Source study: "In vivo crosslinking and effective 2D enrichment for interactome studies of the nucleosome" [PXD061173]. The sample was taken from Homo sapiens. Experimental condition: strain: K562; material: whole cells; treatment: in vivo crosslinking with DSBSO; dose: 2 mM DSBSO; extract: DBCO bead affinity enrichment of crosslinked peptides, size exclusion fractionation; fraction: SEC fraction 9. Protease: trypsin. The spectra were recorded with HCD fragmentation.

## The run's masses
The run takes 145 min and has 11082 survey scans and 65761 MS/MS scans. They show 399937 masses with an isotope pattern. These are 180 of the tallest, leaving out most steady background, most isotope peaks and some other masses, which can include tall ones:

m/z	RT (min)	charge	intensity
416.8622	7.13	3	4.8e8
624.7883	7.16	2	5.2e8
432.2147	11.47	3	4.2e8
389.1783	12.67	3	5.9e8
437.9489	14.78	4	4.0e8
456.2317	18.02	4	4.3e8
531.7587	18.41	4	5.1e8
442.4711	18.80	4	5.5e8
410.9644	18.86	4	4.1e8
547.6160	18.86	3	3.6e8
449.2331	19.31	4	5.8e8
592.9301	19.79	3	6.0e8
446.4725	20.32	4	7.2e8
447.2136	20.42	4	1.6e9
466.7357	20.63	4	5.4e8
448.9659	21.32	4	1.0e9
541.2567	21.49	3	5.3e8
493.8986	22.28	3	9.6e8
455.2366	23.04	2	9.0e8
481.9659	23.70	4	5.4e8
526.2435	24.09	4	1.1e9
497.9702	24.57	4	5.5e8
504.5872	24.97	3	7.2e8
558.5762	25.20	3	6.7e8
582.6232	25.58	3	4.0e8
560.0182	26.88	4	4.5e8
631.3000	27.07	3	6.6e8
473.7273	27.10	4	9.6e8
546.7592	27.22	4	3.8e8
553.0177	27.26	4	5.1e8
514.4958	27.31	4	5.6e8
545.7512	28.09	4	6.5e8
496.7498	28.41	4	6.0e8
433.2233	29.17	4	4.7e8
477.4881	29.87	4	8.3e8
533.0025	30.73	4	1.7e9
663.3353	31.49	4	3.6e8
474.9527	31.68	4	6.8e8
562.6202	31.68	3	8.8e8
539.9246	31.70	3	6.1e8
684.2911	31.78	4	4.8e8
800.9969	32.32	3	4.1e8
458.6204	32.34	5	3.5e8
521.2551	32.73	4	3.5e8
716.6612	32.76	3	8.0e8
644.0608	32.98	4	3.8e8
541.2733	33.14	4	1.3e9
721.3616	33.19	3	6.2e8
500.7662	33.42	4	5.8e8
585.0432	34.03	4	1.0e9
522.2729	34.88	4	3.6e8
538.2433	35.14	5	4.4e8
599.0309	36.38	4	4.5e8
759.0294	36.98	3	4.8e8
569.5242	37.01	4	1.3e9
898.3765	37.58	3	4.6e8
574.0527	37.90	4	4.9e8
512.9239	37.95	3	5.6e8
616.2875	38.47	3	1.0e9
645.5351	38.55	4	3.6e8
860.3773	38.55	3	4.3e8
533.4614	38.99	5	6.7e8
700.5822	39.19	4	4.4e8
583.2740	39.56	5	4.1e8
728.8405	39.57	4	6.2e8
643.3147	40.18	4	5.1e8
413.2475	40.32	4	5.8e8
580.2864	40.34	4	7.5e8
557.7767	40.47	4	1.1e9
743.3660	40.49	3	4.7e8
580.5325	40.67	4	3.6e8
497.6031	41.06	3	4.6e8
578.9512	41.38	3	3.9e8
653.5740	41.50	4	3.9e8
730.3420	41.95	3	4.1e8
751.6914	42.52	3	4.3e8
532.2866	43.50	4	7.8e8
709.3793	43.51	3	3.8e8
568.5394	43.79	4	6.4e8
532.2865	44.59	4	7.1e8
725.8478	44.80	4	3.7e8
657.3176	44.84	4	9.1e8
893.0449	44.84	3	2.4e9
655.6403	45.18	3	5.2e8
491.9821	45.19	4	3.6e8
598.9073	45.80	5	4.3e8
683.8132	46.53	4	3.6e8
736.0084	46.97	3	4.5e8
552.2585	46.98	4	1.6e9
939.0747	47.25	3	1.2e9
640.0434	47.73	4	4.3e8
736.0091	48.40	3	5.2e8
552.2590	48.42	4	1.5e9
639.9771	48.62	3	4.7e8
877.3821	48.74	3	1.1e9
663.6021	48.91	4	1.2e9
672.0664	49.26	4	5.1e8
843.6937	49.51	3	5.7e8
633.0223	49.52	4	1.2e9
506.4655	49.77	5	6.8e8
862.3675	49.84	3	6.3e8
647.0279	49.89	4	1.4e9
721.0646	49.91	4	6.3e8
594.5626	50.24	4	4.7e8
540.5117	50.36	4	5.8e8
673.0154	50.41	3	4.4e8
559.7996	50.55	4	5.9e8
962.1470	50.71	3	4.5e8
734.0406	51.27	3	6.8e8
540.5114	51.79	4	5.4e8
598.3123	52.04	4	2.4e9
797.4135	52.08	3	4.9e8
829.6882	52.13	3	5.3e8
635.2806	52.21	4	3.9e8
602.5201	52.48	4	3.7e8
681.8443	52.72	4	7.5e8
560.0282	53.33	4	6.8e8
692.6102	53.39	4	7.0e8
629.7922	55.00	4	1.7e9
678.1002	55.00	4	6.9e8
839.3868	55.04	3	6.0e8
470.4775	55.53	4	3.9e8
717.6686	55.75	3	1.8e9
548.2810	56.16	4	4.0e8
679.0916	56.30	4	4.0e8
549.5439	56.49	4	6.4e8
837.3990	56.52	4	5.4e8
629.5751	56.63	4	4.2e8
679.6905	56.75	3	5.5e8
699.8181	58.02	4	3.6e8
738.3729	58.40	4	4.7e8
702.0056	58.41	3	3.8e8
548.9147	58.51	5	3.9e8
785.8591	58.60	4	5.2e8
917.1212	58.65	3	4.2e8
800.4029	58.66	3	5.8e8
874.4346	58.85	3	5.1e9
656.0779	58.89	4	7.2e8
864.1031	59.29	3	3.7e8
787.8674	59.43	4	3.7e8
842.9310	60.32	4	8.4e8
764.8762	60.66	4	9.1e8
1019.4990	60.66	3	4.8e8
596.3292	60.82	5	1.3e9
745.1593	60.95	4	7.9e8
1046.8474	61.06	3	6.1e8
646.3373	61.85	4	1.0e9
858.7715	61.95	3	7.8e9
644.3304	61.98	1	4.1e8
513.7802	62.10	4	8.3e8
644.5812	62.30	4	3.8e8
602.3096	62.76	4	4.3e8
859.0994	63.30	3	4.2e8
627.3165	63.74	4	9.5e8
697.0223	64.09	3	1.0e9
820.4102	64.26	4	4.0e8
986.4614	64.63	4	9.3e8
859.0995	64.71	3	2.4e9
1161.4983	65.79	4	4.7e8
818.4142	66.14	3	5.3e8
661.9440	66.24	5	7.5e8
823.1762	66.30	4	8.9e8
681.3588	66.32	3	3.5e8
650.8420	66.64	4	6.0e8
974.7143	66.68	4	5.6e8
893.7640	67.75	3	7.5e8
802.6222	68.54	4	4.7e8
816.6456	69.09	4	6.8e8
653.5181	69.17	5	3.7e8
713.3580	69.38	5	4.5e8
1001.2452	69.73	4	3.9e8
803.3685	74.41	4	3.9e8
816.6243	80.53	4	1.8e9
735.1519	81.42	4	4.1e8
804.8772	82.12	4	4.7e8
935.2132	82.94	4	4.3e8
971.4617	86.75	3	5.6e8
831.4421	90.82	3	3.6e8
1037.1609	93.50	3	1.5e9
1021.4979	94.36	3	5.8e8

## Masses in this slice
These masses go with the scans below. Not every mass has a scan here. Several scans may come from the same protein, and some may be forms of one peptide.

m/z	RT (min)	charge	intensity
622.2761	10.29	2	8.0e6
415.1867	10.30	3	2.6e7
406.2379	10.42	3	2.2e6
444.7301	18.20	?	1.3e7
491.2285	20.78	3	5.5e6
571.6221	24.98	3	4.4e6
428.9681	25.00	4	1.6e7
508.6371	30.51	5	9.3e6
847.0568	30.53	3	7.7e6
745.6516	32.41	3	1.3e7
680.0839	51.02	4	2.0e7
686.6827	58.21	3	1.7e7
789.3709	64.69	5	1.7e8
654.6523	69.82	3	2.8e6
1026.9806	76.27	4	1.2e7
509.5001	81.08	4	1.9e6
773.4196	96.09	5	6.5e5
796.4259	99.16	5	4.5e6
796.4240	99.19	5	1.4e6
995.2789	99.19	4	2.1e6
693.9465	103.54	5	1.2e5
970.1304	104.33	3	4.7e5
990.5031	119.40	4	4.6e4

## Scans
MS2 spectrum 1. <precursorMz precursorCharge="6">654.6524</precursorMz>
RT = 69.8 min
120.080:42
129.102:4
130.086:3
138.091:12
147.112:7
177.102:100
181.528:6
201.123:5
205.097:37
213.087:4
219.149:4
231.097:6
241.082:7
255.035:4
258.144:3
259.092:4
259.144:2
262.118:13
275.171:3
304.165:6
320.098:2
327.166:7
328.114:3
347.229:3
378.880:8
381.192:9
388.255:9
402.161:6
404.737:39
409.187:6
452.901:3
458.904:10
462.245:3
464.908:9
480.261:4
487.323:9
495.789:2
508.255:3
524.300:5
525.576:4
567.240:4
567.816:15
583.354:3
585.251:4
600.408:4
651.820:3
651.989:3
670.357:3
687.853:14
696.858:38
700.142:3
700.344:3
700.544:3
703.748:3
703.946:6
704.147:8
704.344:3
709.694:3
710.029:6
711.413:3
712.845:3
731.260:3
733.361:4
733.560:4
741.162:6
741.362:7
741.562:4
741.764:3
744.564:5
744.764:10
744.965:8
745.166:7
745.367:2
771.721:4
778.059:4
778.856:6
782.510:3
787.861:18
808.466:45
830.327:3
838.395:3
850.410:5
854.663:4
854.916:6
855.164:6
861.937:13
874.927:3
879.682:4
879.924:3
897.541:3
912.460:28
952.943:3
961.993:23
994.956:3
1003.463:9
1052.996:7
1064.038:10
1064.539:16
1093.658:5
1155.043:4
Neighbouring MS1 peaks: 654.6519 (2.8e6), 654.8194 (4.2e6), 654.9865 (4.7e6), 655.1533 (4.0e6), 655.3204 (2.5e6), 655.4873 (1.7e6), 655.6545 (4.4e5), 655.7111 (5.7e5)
Likeliest peptide: GFGFVTMTNYEEAAMAIASLN[Deamidated]GYRLGDKILQVS[Phospho]FK
Confidence: 0.25
Other contenders: GFGFVTMTN[Deamidated]YEEAAMAIASLNGYRLGDKILQVS[Phospho]FK (prob. 0.05); another sequence or form (prob. 0.70)
Assignments, taking the likeliest candidate:
147.112 → y1
205.097 → b2
262.118 → b3
409.187 → b4
508.255 → b5
129.102 → y1-H2O
130.086 → y1-NH3
177.102 → a2
381.192 → a4
480.261 → a5
651.820 → precursor-NH3^6
304.165 → internal GFV
120.080 → imm F
651.989 → precursor-NH3^6 iso1

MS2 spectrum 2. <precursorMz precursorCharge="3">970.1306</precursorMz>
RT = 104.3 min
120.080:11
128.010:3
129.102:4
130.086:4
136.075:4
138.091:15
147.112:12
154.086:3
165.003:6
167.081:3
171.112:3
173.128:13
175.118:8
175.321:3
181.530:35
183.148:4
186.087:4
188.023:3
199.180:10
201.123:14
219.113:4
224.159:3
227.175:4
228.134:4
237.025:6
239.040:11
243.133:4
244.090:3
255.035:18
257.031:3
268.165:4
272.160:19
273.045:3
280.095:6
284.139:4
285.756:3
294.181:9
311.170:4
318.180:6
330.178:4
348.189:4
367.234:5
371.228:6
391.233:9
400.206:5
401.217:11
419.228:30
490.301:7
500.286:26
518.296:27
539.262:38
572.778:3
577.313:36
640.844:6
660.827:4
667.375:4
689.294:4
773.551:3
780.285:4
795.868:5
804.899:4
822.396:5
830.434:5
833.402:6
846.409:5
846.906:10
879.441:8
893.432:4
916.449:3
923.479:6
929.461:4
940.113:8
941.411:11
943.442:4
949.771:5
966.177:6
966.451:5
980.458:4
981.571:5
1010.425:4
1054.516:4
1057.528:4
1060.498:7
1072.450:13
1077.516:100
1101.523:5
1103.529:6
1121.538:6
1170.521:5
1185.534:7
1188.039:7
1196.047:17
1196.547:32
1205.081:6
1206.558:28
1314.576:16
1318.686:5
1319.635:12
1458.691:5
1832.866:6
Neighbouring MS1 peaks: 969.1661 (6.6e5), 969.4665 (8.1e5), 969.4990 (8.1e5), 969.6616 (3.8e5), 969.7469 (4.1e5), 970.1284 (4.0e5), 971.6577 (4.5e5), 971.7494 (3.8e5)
Likeliest peptide: TVAFVPISGWNGDNMLEPSANMPWFK
Confidence: 0.99
Assignments:
147.112 → y1
294.181 → y2
577.313 → y4
822.396 → y6
893.432 → y7
980.458 → y8
1077.516 → y9
539.262 → y9^2
1206.558 → y10
1319.635 → y11
1196.047 → y21^2
201.123 → b2
272.160 → b3
419.228 → b4
518.296 → b5
1458.691 → b14
129.102 → y1-H2O
130.086 → y1-NH3
1060.498 → y9-NH3
401.217 → b4-H2O
500.286 → b5-H2O
173.128 → a2
391.233 → a4
490.301 → a5
171.112 → internal VA
186.087 → internal AN
219.113 → internal AF
243.133 → internal LE
284.139 → internal PW
318.180 → internal VAF
120.080 → imm F
1196.547 → y21^2 iso1

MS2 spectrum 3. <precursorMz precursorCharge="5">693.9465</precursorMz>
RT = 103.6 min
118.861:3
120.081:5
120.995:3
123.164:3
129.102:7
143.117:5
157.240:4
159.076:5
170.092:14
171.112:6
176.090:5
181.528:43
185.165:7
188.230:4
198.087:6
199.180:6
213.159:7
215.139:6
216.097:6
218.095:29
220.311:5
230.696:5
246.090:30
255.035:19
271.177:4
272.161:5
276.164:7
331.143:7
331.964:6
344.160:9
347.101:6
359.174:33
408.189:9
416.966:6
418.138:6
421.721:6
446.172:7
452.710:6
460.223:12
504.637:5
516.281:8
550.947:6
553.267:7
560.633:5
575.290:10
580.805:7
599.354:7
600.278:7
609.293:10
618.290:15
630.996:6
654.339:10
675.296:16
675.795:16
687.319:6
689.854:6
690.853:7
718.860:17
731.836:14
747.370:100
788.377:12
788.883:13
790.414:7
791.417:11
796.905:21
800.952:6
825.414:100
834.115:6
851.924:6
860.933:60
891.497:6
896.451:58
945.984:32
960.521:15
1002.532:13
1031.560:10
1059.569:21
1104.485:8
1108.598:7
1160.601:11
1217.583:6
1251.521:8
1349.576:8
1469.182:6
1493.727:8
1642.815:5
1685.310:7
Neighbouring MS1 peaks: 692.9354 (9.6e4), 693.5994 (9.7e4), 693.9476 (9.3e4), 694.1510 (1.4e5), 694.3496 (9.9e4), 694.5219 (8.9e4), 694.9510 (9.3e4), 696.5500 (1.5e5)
Likeliest peptide: NMITGTSQADC[Carbamidomethyl]AVLIVAAGVGEFEAGISKNGQTR
Confidence: 0.99
Assignments:
276.164 → y2
575.290 → y5
790.414 → y7
960.521 → y9
1031.560 → y10
516.281 → y10^2
1160.601 → y11
580.805 → y11^2
654.339 → y12^2
718.860 → y13^2
1493.727 → y14
747.370 → y14^2
796.905 → y15^2
825.414 → y16^2
860.933 → y17^2
896.451 → y18^2
945.984 → y19^2
630.996 → y19^3
1002.532 → y20^2
1108.598 → y22^2
246.090 → b2
359.174 → b3
460.223 → b4
618.290 → b6
1349.576 → b13
851.924 → y17-H2O^2
600.278 → b6-H2O
687.319 → b7-H2O
218.095 → a2
143.117 → internal AV-CO
159.076 → internal TG
171.112 → internal AV
185.165 → internal VL-CO
198.087 → internal SQ-H2O
213.159 → internal VL
215.139 → internal IT
216.097 → internal SQ
272.161 → internal ITG
331.143 → internal C[Carbamidomethyl]AV
347.101 → internal ADC[Carbamidomethyl]
418.138 → internal ADC[Carbamidomethyl]A
446.172 → internal DC[Carbamidomethyl]AV
120.081 → imm F

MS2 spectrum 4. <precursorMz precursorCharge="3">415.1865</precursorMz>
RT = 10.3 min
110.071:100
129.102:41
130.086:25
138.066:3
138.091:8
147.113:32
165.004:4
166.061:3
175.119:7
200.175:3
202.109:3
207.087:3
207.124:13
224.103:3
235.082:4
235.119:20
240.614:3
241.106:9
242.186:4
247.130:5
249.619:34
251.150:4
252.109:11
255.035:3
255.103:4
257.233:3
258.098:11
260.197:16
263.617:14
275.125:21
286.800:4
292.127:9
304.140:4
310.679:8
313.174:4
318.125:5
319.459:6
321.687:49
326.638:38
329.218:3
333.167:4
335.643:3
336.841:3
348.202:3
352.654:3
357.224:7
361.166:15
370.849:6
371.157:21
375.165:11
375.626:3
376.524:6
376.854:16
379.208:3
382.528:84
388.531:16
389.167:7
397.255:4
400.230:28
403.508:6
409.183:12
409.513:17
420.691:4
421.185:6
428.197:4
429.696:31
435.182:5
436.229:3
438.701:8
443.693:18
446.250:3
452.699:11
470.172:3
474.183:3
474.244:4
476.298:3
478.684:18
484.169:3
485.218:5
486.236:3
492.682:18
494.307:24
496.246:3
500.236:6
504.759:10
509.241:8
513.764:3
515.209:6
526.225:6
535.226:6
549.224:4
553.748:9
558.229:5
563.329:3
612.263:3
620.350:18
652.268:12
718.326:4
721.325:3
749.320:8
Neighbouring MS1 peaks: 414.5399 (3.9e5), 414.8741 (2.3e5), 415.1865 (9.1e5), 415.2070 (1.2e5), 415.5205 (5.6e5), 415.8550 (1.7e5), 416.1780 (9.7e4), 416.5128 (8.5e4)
Likeliest peptide: HHNHGS[Phospho]PHLK
Confidence: 0.99
Assignments:
147.113 → y1
260.197 → y2
397.255 → y3
494.307 → y4
718.326 → y6
428.197 → y7^2
485.218 → y8^2
553.748 → y9^2
275.125 → b2
138.066 → b2^2
389.167 → b3
526.225 → b4
263.617 → b4^2
292.127 → b5^2
375.626 → b6^2
492.682 → b8^2
549.224 → b9^2
129.102 → y1-H2O
130.086 → y1-NH3
242.186 → y2-H2O
476.298 → y4-H2O
563.329 → y5-H3PO4
620.350 → y6-H3PO4
310.679 → y6-H3PO4^2
379.208 → y7-H3PO4^2
436.229 → y8-H3PO4^2
504.759 → y9-H3PO4^2
371.157 → b3-H2O
255.103 → b4-NH3^2
652.268 → b6-H3PO4
326.638 → b6-H3PO4^2
749.320 → b7-H3PO4
375.165 → b7-H3PO4^2
443.693 → b8-H3PO4^2
484.169 → b8-NH3^2
500.236 → b9-H3PO4^2
247.130 → a2
382.528 → precursor-H3PO4^3
409.183 → precursor-H2O^3
409.513 → precursor-NH3^3
207.124 → internal PH-CO
235.119 → internal PH
251.150 → internal HL
252.109 → internal HN
348.202 → internal PHL
110.071 → imm H

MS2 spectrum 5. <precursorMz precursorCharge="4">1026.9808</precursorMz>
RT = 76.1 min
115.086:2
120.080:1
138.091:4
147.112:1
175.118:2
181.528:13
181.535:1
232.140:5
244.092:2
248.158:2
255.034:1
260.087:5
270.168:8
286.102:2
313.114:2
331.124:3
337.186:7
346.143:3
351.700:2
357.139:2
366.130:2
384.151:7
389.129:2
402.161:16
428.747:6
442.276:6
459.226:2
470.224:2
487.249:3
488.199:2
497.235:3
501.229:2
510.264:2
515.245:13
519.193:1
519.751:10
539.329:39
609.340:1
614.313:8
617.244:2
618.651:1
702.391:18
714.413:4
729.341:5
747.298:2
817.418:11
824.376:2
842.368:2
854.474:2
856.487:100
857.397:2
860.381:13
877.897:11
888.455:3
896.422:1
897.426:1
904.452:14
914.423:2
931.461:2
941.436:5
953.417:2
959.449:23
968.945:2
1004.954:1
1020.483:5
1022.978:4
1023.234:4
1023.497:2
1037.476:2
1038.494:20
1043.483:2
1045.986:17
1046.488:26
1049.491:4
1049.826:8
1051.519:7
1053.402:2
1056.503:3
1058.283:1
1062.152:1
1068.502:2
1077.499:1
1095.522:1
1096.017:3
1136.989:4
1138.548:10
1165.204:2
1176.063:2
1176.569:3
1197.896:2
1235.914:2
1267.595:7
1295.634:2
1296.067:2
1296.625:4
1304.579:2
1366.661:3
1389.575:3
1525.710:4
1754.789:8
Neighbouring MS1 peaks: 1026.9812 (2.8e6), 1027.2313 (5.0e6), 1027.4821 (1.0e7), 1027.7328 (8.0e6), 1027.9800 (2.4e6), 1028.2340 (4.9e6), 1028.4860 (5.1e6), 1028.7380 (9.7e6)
Likeliest peptide: LEDGPKFLKS[Phospho]GDAAIVDMVPGKPMC[Carbamidomethyl]VESFSDYPPLGR as its M+2 isotope
Confidence: 0.90
Assignments:
175.118 → y1
232.140 → y2
442.276 → y4
539.329 → y5
270.168 → y5^2
702.391 → y6
351.700 → y6^2
817.418 → y7
904.452 → y8
1051.519 → y9
1138.548 → y10
1267.595 → y11
1366.661 → y12
1754.789 → y15
877.897 → y15^2
1197.896 → y32^3
244.092 → internal GDA
346.143 → internal VDM
366.130 → internal SDY
389.129 → internal PMC[Carbamidomethyl]
459.226 → internal IVDM
488.199 → internal PMC[Carbamidomethyl]V
617.244 → internal PMC[Carbamidomethyl]VE
120.080 → imm F

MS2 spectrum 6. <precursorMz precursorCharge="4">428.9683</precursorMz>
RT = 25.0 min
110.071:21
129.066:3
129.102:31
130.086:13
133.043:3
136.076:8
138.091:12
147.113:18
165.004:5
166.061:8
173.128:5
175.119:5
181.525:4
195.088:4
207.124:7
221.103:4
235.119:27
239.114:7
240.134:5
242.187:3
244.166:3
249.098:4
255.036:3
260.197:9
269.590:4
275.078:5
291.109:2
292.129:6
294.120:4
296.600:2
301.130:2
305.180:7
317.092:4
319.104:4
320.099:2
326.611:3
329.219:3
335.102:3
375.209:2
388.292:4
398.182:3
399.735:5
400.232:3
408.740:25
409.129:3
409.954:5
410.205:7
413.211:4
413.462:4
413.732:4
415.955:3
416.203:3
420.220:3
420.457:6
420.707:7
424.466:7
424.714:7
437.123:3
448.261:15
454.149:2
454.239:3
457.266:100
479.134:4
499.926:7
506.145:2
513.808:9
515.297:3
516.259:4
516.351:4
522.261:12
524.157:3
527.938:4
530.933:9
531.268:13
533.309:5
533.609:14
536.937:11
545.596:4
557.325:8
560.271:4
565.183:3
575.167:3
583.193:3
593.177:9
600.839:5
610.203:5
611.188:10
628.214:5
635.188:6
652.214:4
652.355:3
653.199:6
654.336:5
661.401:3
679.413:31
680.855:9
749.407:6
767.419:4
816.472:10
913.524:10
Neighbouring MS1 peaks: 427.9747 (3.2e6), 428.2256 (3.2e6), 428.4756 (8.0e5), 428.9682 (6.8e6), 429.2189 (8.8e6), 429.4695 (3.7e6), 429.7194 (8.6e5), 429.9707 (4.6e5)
Likeliest peptide: NTHC[Carbamidomethyl]SSLPHYQKLK
Confidence: 0.99
Assignments:
147.113 → y1
260.197 → y2
388.292 → y3
516.351 → y4
679.413 → y5
816.472 → y6
408.740 → y6^2
913.524 → y7
457.266 → y7^2
305.180 → y7^3
513.808 → y8^2
557.325 → y9^2
600.839 → y10^2
680.855 → y11^2
454.239 → y11^3
499.926 → y12^3
533.609 → y13^3
129.102 → y1-H2O
130.086 → y1-NH3
242.187 → y2-H2O
583.193 → b5-NH3
424.466 → precursor-H2O^4
424.714 → precursor-NH3^4
207.124 → internal PH-CO
221.103 → internal TH-H2O
235.119 → internal PH
239.114 → internal TH
292.129 → internal YQ
301.130 → internal HY
317.092 → internal C[Carbamidomethyl]SS-H2O
335.102 → internal C[Carbamidomethyl]SS
398.182 → internal PHY
533.309 → internal YQKL
654.336 → internal PHYQK
767.419 → internal PHYQKL
110.071 → imm H
133.043 → imm C(cam)
136.076 → imm Y

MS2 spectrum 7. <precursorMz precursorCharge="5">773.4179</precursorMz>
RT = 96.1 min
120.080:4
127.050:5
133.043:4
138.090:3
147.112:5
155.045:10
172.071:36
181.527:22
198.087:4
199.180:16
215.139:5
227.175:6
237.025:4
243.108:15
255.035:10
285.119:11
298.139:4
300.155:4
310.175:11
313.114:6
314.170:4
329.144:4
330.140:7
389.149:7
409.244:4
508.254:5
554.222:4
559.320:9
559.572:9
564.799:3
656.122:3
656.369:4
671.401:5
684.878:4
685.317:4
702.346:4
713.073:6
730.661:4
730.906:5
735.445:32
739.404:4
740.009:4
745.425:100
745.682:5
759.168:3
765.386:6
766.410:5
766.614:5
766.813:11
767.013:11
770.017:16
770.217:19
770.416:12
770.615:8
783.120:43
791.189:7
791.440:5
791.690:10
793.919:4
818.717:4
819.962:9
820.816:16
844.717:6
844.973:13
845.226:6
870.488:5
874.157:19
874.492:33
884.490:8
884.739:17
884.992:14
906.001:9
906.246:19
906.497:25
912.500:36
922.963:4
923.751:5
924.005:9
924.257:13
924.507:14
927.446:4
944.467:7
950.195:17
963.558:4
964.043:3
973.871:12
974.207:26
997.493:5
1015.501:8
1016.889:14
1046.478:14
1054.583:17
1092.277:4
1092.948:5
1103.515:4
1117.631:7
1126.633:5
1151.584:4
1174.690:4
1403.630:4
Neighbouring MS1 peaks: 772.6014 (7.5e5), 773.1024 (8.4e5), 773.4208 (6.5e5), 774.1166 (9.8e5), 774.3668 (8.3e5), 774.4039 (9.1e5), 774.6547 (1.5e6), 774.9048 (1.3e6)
Likeliest peptide: GNASGTTLLEALDC[Carbamidomethyl]ILPPTRPTDKPLRLPLQDVYK
Confidence: 0.99
Assignments:
147.112 → y1
310.175 → y2
409.244 → y3
671.401 → y11^2
735.445 → y12^2
713.073 → y18^3
1117.631 → y19^2
745.425 → y19^3
783.120 → y20^3
820.816 → y21^3
874.157 → y22^3
912.500 → y23^3
950.195 → y24^3
973.871 → y25^3
1016.889 → y26^3
1054.583 → y27^3
1092.277 → y28^3
172.071 → b2
243.108 → b3
330.140 → b4
702.346 → b8
944.467 → b10
1015.501 → b11
155.045 → b2-NH3
313.114 → b4-NH3
685.317 → b8-NH3
927.446 → b10-NH3
997.493 → b11-H2O
770.017 → precursor-NH3^5
199.180 → internal LL-CO
215.139 → internal TL
227.175 → internal LL
300.155 → internal ALD
314.170 → internal LEA
389.149 → internal LDC[Carbamidomethyl]
133.043 → imm C(cam)
770.217 → precursor-NH3^5 iso1
770.416 → precursor-NH3^5 iso2
770.615 → precursor-NH3^5 iso3
874.492 → y22^3 iso1
974.207 → y25^3 iso1

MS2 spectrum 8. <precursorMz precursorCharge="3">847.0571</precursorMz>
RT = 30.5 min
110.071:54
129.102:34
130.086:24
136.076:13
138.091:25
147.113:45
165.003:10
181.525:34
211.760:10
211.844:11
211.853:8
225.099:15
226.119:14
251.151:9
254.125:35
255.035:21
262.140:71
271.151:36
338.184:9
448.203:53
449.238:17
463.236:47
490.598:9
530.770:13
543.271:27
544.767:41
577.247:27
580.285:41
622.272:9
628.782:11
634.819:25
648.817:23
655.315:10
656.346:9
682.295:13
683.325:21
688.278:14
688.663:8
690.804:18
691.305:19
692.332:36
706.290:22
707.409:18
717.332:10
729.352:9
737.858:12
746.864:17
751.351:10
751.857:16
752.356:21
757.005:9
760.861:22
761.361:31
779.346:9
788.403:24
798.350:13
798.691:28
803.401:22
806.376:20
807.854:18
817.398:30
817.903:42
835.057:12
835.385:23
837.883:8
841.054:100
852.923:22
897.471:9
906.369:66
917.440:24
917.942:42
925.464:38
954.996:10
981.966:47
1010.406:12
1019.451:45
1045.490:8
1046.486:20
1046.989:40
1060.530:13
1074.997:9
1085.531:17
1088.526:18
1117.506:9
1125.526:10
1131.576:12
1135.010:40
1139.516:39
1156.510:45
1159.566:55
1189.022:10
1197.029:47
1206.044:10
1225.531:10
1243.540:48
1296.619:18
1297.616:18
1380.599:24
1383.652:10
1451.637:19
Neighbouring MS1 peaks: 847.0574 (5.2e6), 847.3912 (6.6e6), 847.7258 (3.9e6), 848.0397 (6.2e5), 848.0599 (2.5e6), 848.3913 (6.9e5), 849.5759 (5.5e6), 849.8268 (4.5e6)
Likeliest peptide: NRPGLSYHYAHSHLAEEEGEDK
Confidence: 0.99
Assignments:
147.113 → y1
262.140 → y2
448.203 → y4
577.247 → y5
706.290 → y6
906.369 → y8
1019.451 → y9
1156.510 → y10
1243.540 → y11
622.272 → y11^2
1380.599 → y12
690.804 → y12^2
1451.637 → y13
807.854 → y14^2
1135.010 → y20^2
757.005 → y20^3
271.151 → b2
788.403 → b7
925.464 → b8
463.236 → b8^2
1088.526 → b9
544.767 → b9^2
1159.566 → b10
580.285 → b10^2
1296.619 → b11
648.817 → b11^2
1383.652 → b12
692.332 → b12^2
760.861 → b13^2
817.398 → b14^2
852.923 → b15^2
917.440 → b16^2
981.966 → b17^2
1046.486 → b18^2
1074.997 → b19^2
1139.516 → b20^2
1197.029 → b21^2
129.102 → y1-H2O
130.086 → y1-NH3
688.278 → y6-H2O
1225.531 → y11-H2O
682.295 → y12-NH3^2
254.125 → b2-NH3
683.325 → b12-H2O^2
751.857 → b13-H2O^2
897.471 → a8
1060.530 → a9
1131.576 → a10
841.054 → precursor-H2O^3
225.099 → internal HS
251.151 → internal HL
338.184 → internal SHL
655.315 → internal PGLSYH
110.071 → imm H
136.076 → imm Y
691.305 → y12^2 iso1
752.356 → b13-H2O^2 iso1
761.361 → b13^2 iso1
817.903 → b14^2 iso1
917.942 → b16^2 iso1
1046.989 → b18^2 iso1
1297.616 → b11 iso1

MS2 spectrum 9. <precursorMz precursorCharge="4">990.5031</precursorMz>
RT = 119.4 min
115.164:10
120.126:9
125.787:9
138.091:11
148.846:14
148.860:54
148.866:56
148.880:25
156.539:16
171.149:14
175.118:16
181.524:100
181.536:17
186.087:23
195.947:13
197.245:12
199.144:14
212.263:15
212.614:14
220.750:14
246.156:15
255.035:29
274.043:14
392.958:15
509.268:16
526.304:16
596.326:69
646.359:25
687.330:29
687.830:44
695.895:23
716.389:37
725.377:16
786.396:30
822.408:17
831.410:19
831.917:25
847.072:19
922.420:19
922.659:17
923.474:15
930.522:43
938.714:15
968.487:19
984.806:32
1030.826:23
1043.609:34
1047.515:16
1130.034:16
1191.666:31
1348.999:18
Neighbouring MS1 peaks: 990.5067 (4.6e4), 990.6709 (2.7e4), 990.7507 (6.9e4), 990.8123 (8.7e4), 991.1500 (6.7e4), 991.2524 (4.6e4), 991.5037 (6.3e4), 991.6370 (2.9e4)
Likeliest peptide: no peptide assigned

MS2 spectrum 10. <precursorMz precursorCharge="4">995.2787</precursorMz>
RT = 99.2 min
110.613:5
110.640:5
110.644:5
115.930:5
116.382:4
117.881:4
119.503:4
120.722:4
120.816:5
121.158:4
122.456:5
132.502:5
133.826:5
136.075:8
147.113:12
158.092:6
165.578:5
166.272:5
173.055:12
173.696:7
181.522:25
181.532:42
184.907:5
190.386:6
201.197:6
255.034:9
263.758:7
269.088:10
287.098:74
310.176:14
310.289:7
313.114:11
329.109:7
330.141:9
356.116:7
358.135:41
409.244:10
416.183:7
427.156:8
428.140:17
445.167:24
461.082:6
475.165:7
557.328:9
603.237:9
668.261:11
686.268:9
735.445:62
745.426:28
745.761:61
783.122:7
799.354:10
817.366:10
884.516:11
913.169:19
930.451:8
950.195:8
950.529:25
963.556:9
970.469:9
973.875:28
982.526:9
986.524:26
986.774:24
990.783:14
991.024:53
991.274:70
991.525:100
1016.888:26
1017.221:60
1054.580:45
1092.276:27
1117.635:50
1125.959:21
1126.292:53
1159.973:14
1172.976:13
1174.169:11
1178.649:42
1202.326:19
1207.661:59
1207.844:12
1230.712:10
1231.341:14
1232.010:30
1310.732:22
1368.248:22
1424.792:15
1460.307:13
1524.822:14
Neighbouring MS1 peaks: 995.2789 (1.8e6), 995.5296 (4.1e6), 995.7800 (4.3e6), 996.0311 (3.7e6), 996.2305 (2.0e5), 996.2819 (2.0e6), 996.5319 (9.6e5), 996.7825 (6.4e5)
Relative to scan 7, the neutral mass is about 115.03 Da heavier. Recurring here: scan 7's y19^2, y19^3, y20^3, y24^3, y25^3, y26^3, y27^3 and y28^3. Shifted by that mass: that scan's b2 to 287.098 (b3 here), b3 to 358.135 (b4 here), b4 to 445.167 (b5 here), b8 to 817.366 (b9 here).
Likeliest peptide: DGNASGTTLLEALDC[Carbamidomethyl]ILPPTRPTDKPLRLPLQDVYK
Confidence: 0.99
Assignments:
147.113 → y1
310.176 → y2
409.244 → y3
735.445 → y12^2
1117.635 → y19^2
745.426 → y19^3
1174.169 → y20^2
783.122 → y20^3
1230.712 → y21^2
1310.732 → y22^2
1368.248 → y23^2
1424.792 → y24^2
950.195 → y24^3
1460.307 → y25^2
973.875 → y25^3
1524.822 → y26^2
1016.888 → y26^3
1054.580 → y27^3
1092.276 → y28^3
1125.959 → y29^3
1178.649 → y31^3
1207.661 → y32^3
1231.341 → y33^3
173.055 → b2
287.098 → b3
358.135 → b4
445.167 → b5
603.237 → b7
817.366 → b9
930.451 → b10
557.328 → y9-H2O^2
269.088 → b3-H2O
427.156 → b5-H2O
428.140 → b5-NH3
686.268 → b8-H2O
799.354 → b9-H2O
330.141 → a4
990.783 → precursor-H2O^4
991.024 → precursor-NH3^4
136.075 → imm Y
745.761 → y19^3 iso1
950.529 → y24^3 iso1
991.274 → precursor-NH3^4 iso1
991.525 → precursor-NH3^4 iso2
1017.221 → y26^3 iso1
1126.292 → y29^3 iso1

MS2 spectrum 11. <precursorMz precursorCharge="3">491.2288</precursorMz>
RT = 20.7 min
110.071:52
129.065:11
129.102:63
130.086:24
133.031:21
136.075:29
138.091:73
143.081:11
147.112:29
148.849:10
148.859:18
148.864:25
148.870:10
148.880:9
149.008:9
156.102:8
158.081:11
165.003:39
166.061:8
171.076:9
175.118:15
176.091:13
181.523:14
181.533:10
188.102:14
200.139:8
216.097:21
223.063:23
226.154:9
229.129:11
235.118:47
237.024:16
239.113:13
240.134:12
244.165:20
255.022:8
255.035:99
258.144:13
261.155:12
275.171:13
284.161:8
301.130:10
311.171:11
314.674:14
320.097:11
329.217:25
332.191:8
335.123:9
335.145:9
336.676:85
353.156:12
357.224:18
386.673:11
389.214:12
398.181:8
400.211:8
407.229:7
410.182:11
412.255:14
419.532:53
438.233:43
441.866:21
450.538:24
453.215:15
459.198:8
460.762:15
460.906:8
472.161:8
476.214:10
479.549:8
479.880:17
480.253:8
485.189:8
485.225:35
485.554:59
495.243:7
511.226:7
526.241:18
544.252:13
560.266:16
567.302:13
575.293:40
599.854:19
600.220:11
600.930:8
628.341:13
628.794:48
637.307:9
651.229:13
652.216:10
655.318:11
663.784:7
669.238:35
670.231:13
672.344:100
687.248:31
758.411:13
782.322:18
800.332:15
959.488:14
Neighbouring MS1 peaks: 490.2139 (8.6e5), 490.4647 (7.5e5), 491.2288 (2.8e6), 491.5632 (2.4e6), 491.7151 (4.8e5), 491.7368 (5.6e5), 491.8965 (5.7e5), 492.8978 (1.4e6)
Against scan 6, this peptide measures about 241.18 Da lighter. Shared peaks include scan 6's y1. Shifted by that mass, divided by the ion's charge: that scan's y4 to 275.171 (y2 here), y5 to 438.233 (y3 here), y6 to 575.293 (y4 here), y7 to 672.344 (y5 here), y7^2 to 336.676 (y5^2 here).
Likeliest peptide: NTHC[Carbamidomethyl]SSLPHYQK
Confidence: 0.99
Assignments:
147.112 → y1
275.171 → y2
138.091 → y2^2
438.233 → y3
575.293 → y4
672.344 → y5
336.676 → y5^2
959.488 → y8
480.253 → y8^2
560.266 → y9^2
628.794 → y10^2
419.532 → y10^3
453.215 → y11^3
216.097 → b2
353.156 → b3
600.220 → b5
687.248 → b6
800.332 → b7
129.102 → y1-H2O
130.086 → y1-NH3
258.144 → y2-NH3
655.318 → y5-NH3
335.145 → b3-H2O
669.238 → b6-H2O
670.231 → b6-NH3
335.123 → b6-H2O^2
782.322 → b7-H2O
188.102 → a2
485.225 → precursor-H2O^3
485.554 → precursor-NH3^3
235.118 → internal PH
239.113 → internal TH
301.130 → internal HY
398.181 → internal PHY
472.161 → internal HC[Carbamidomethyl]SS
526.241 → internal PHYQ
110.071 → imm H
136.075 → imm Y

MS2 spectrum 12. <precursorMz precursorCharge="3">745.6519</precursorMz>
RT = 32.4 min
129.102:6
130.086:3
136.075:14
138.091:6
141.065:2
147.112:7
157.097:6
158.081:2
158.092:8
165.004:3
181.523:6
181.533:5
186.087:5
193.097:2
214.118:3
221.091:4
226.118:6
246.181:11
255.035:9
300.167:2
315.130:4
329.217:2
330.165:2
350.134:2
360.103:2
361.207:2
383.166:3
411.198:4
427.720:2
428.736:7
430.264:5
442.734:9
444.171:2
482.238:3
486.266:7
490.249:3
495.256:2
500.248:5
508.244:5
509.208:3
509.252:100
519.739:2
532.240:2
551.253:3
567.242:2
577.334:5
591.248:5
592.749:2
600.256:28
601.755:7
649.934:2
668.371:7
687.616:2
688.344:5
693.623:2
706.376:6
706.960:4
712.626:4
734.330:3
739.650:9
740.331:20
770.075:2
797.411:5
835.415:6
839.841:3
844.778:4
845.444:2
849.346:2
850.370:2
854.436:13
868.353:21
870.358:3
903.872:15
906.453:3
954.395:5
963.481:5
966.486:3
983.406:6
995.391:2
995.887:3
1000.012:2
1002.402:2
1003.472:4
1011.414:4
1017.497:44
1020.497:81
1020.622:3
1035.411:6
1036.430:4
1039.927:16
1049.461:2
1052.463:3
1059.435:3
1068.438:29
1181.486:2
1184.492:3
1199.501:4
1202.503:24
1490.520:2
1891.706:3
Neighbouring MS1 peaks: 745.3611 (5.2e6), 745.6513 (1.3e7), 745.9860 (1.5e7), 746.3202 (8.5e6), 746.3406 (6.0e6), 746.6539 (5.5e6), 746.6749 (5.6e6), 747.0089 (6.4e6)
Likeliest peptide: VGGGGTAGGDRWEGEDEDEDVK
Confidence: 0.99
Assignments:
147.112 → y1
246.181 → y2
361.207 → y3
490.249 → y4
849.346 → y7
1035.411 → y9
839.841 → y14^2
868.353 → y15^2
903.872 → y16^2
954.395 → y17^2
1011.414 → y19^2
1039.927 → y20^2
693.623 → y20^3
1068.438 → y21^2
712.626 → y21^3
157.097 → b2
214.118 → b3
500.248 → b7
995.391 → b20^2
130.086 → y1-NH3
1002.402 → y19-H2O^2
1059.435 → y21-H2O^2
411.198 → b6-H2O
482.238 → b7-H2O
129.102 → a2
739.650 → precursor-H2O^3
186.087 → internal AGG
360.103 → internal DED
995.887 → b20^2 iso1

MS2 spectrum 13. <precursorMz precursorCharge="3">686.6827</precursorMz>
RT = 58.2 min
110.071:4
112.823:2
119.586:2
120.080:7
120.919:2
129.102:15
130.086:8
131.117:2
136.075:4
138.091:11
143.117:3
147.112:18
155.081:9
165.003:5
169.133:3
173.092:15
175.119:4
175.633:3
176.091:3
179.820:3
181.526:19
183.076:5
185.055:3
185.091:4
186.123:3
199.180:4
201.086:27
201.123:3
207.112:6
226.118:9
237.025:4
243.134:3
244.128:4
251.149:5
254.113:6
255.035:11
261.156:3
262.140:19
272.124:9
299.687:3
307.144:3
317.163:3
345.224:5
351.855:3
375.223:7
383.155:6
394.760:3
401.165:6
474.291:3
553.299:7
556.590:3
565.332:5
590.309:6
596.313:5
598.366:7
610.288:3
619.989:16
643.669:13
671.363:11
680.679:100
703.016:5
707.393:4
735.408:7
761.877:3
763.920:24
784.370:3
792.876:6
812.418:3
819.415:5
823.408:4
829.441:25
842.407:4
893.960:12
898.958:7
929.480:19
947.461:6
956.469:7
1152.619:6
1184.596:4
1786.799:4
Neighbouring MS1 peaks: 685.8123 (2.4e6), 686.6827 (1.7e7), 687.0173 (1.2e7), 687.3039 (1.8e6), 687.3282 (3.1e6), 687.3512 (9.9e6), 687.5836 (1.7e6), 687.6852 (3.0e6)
Likeliest peptide: EAAEMGKGSFK[Dimethyl]YAWVLDK
Confidence: 0.65
Other contenders: EAAEMGK[Dimethyl]GSFKYAWVLDK (prob. 0.10); another sequence or form (prob. 0.25)
Same sequence; the site is what is uncertain.
Assignments, taking the likeliest candidate:
147.112 → y1
262.140 → y2
375.223 → y3
474.291 → y4
671.363 → y11^2
735.408 → y12^2
763.920 → y13^2
829.441 → y14^2
893.960 → y15^2
596.313 → y15^3
929.480 → y16^2
619.989 → y16^3
643.669 → y17^3
201.086 → b2
272.124 → b3
401.165 → b4
792.876 → b14^2
842.407 → b15^2
898.958 → b16^2
956.469 → b17^2
129.102 → y1-H2O
130.086 → y1-NH3
183.076 → b2-H2O
254.113 → b3-H2O
383.155 → b4-H2O
784.370 → b14-NH3^2
947.461 → b17-H2O^2
173.092 → a2
244.128 → a3
680.679 → precursor-H2O^3
186.123 → internal GK
317.163 → internal MGK
120.080 → imm F
136.075 → imm Y

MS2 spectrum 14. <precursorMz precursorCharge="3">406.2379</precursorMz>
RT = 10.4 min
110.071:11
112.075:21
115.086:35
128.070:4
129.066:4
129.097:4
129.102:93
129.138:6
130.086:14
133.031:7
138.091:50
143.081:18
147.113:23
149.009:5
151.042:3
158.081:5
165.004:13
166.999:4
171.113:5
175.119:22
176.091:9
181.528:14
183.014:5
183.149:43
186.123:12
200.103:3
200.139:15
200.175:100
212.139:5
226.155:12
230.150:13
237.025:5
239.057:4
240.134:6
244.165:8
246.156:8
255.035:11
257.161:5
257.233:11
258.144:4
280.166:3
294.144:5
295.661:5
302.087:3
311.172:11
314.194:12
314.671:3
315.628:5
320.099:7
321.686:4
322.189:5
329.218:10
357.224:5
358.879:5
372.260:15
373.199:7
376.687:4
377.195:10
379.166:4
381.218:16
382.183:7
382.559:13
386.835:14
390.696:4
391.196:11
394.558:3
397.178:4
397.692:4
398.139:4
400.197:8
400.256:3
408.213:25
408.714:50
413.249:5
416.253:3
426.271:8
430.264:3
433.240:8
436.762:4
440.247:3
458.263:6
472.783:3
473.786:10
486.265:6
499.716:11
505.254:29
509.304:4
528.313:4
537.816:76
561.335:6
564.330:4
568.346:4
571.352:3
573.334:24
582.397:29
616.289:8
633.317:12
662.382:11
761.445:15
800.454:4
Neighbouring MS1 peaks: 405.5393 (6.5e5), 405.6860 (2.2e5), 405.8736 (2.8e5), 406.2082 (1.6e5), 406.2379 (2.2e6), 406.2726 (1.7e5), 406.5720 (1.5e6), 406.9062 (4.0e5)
Likeliest peptide: AAGAGKVTKSAQK
Confidence: 0.99
Assignments:
147.113 → y1
138.091 → y2^2
433.240 → y4
561.335 → y5
662.382 → y6
761.445 → y7
473.786 → y9^2
509.304 → y10^2
537.816 → y11^2
358.879 → y11^3
573.334 → y12^2
382.559 → y12^3
143.081 → b2
200.103 → b3
129.102 → y1-H2O
130.086 → y1-NH3
257.161 → y2-H2O
258.144 → y2-NH3
436.762 → y8-NH3^2
564.330 → y12-H2O^2
115.086 → a2
329.218 → internal KVT
416.253 → internal VTKS

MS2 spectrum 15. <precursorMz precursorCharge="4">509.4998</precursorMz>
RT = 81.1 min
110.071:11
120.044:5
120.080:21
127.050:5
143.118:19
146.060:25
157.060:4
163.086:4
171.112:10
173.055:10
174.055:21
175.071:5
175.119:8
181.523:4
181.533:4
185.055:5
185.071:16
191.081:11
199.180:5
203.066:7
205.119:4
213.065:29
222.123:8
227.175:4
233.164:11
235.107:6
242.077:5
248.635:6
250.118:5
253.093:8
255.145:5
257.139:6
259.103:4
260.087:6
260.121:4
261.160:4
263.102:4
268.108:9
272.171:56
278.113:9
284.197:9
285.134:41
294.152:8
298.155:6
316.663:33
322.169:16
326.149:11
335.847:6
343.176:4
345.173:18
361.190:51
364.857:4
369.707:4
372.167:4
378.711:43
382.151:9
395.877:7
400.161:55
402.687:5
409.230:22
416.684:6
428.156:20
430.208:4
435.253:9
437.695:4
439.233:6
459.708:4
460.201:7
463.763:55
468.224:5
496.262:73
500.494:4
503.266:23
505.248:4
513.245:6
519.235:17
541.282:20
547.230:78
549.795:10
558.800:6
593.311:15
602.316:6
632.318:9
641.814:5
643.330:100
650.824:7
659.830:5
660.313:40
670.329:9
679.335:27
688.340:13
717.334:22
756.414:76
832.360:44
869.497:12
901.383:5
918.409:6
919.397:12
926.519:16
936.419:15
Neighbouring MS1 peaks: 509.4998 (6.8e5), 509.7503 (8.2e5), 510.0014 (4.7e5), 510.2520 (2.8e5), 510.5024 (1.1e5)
Likeliest peptide: FHDFLGDSW[Trp->Kynurenin]GILFSHPR
Confidence: 0.90
Assignments:
175.119 → y1
272.171 → y2
409.230 → y3
205.119 → y3^2
496.262 → y4
248.635 → y4^2
643.330 → y5
322.169 → y5^2
756.414 → y6
378.711 → y6^2
869.497 → y7
435.253 → y7^2
926.519 → y8
463.763 → y8^2
558.800 → y9^2
602.316 → y10^2
659.830 → y11^2
688.340 → y12^2
285.134 → b2
400.161 → b3
547.230 → b4
660.313 → b5
717.334 → b6
832.360 → b7
416.684 → b7^2
919.397 → b8
460.201 → b8^2
255.145 → y2-NH3
369.707 → y6-H2O^2
549.795 → y9-H2O^2
593.311 → y10-H2O^2
650.824 → y11-H2O^2
679.335 → y12-H2O^2
382.151 → b3-H2O
901.383 → b8-H2O
257.139 → a2
372.167 → a3
519.235 → a4
632.318 → a5
505.248 → precursor-NH3^4
143.118 → internal LG-CO
171.112 → internal LG
173.055 → internal GD
175.071 → internal DS-CO
185.055 → internal DS-H2O
199.180 → internal IL-CO
203.066 → internal DS
227.175 → internal IL
233.164 → internal FL-CO
235.107 → internal FS
242.077 → internal GDS-H2O
250.118 → internal SW[Trp->Kynurenin]-CO
253.093 → internal HD
260.087 → internal GDS
261.160 → internal FL
263.102 → internal DF
278.113 → internal SW[Trp->Kynurenin]
284.197 → internal GIL
513.245 → internal HDFL
110.071 → imm H
120.080 → imm F

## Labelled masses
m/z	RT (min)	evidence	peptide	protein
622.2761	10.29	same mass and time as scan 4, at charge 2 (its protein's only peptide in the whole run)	HHNHGS[Phospho]PHLK	CCNL1 (rests on one peptide)
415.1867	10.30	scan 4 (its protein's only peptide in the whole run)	HHNHGS[Phospho]PHLK	CCNL1 (rests on one peptide)
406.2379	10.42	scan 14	AAGAGKVTKSAQK	EEF1A1 (or a close relative)
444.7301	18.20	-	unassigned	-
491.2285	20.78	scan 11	NTHC[Carbamidomethyl]SSLPHYQK	MATR3
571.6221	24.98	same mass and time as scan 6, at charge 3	NTHC[Carbamidomethyl]SSLPHYQKLK	MATR3
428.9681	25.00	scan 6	NTHC[Carbamidomethyl]SSLPHYQKLK	MATR3
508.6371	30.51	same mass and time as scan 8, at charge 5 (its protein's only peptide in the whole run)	NRPGLSYHYAHSHLAEEEGEDK	DPF2 (rests on one peptide)
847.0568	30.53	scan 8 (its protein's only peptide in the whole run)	NRPGLSYHYAHSHLAEEEGEDK	DPF2 (rests on one peptide)
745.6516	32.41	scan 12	VGGGGTAGGDRWEGEDEDEDVK	EIF3J
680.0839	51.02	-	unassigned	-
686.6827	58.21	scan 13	EAAEMGKGSFK[Dimethyl]YAWVLDK (uncertain)	EEF1A1 (or a close relative), if the peptide is right
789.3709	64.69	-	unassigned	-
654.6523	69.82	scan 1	GFGFVTMTNYEEAAMAIASLN[Deamidated]GYRLGDKILQVS[Phospho]FK (only a guess)	ELAVL1, if the peptide is right
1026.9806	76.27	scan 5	LEDGPKFLKS[Phospho]GDAAIVDMVPGKPMC[Carbamidomethyl]VESFSDYPPLGR as its M+2 isotope	EEF1A1 (or a close relative)
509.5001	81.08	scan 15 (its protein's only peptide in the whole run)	FHDFLGDSW[Trp->Kynurenin]GILFSHPR	PRDX6 (rests on one peptide)
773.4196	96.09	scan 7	GNASGTTLLEALDC[Carbamidomethyl]ILPPTRPTDKPLRLPLQDVYK	EEF1A1 (or a close relative)
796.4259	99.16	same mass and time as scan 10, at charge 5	DGNASGTTLLEALDC[Carbamidomethyl]ILPPTRPTDKPLRLPLQDVYK	EEF1A1 (or a close relative)
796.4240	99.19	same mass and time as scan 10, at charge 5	DGNASGTTLLEALDC[Carbamidomethyl]ILPPTRPTDKPLRLPLQDVYK	EEF1A1 (or a close relative)
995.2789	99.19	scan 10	DGNASGTTLLEALDC[Carbamidomethyl]ILPPTRPTDKPLRLPLQDVYK	EEF1A1 (or a close relative)
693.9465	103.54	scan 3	NMITGTSQADC[Carbamidomethyl]AVLIVAAGVGEFEAGISKNGQTR	EEF1A1 (or a close relative)
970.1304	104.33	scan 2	TVAFVPISGWNGDNMLEPSANMPWFK	EEF1A1 (or a close relative)
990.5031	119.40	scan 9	unassigned	-

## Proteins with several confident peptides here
- Scans 2, 3, 5, 7, 10 and 14: 6 peptides of Elongation factor 1-alpha 1 (EEF1A1, P68104). These scans cover residues 101-134, 187-212, 220-255, 387-423 and 445-457 of its 462 residues. Each could also come from a close relative. Scan 13 may belong here too.
- Scans 6 and 11: 2 peptides of Matrin-3 (MATR3, P43243). These scans cover residues 818-831 of its 847 residues.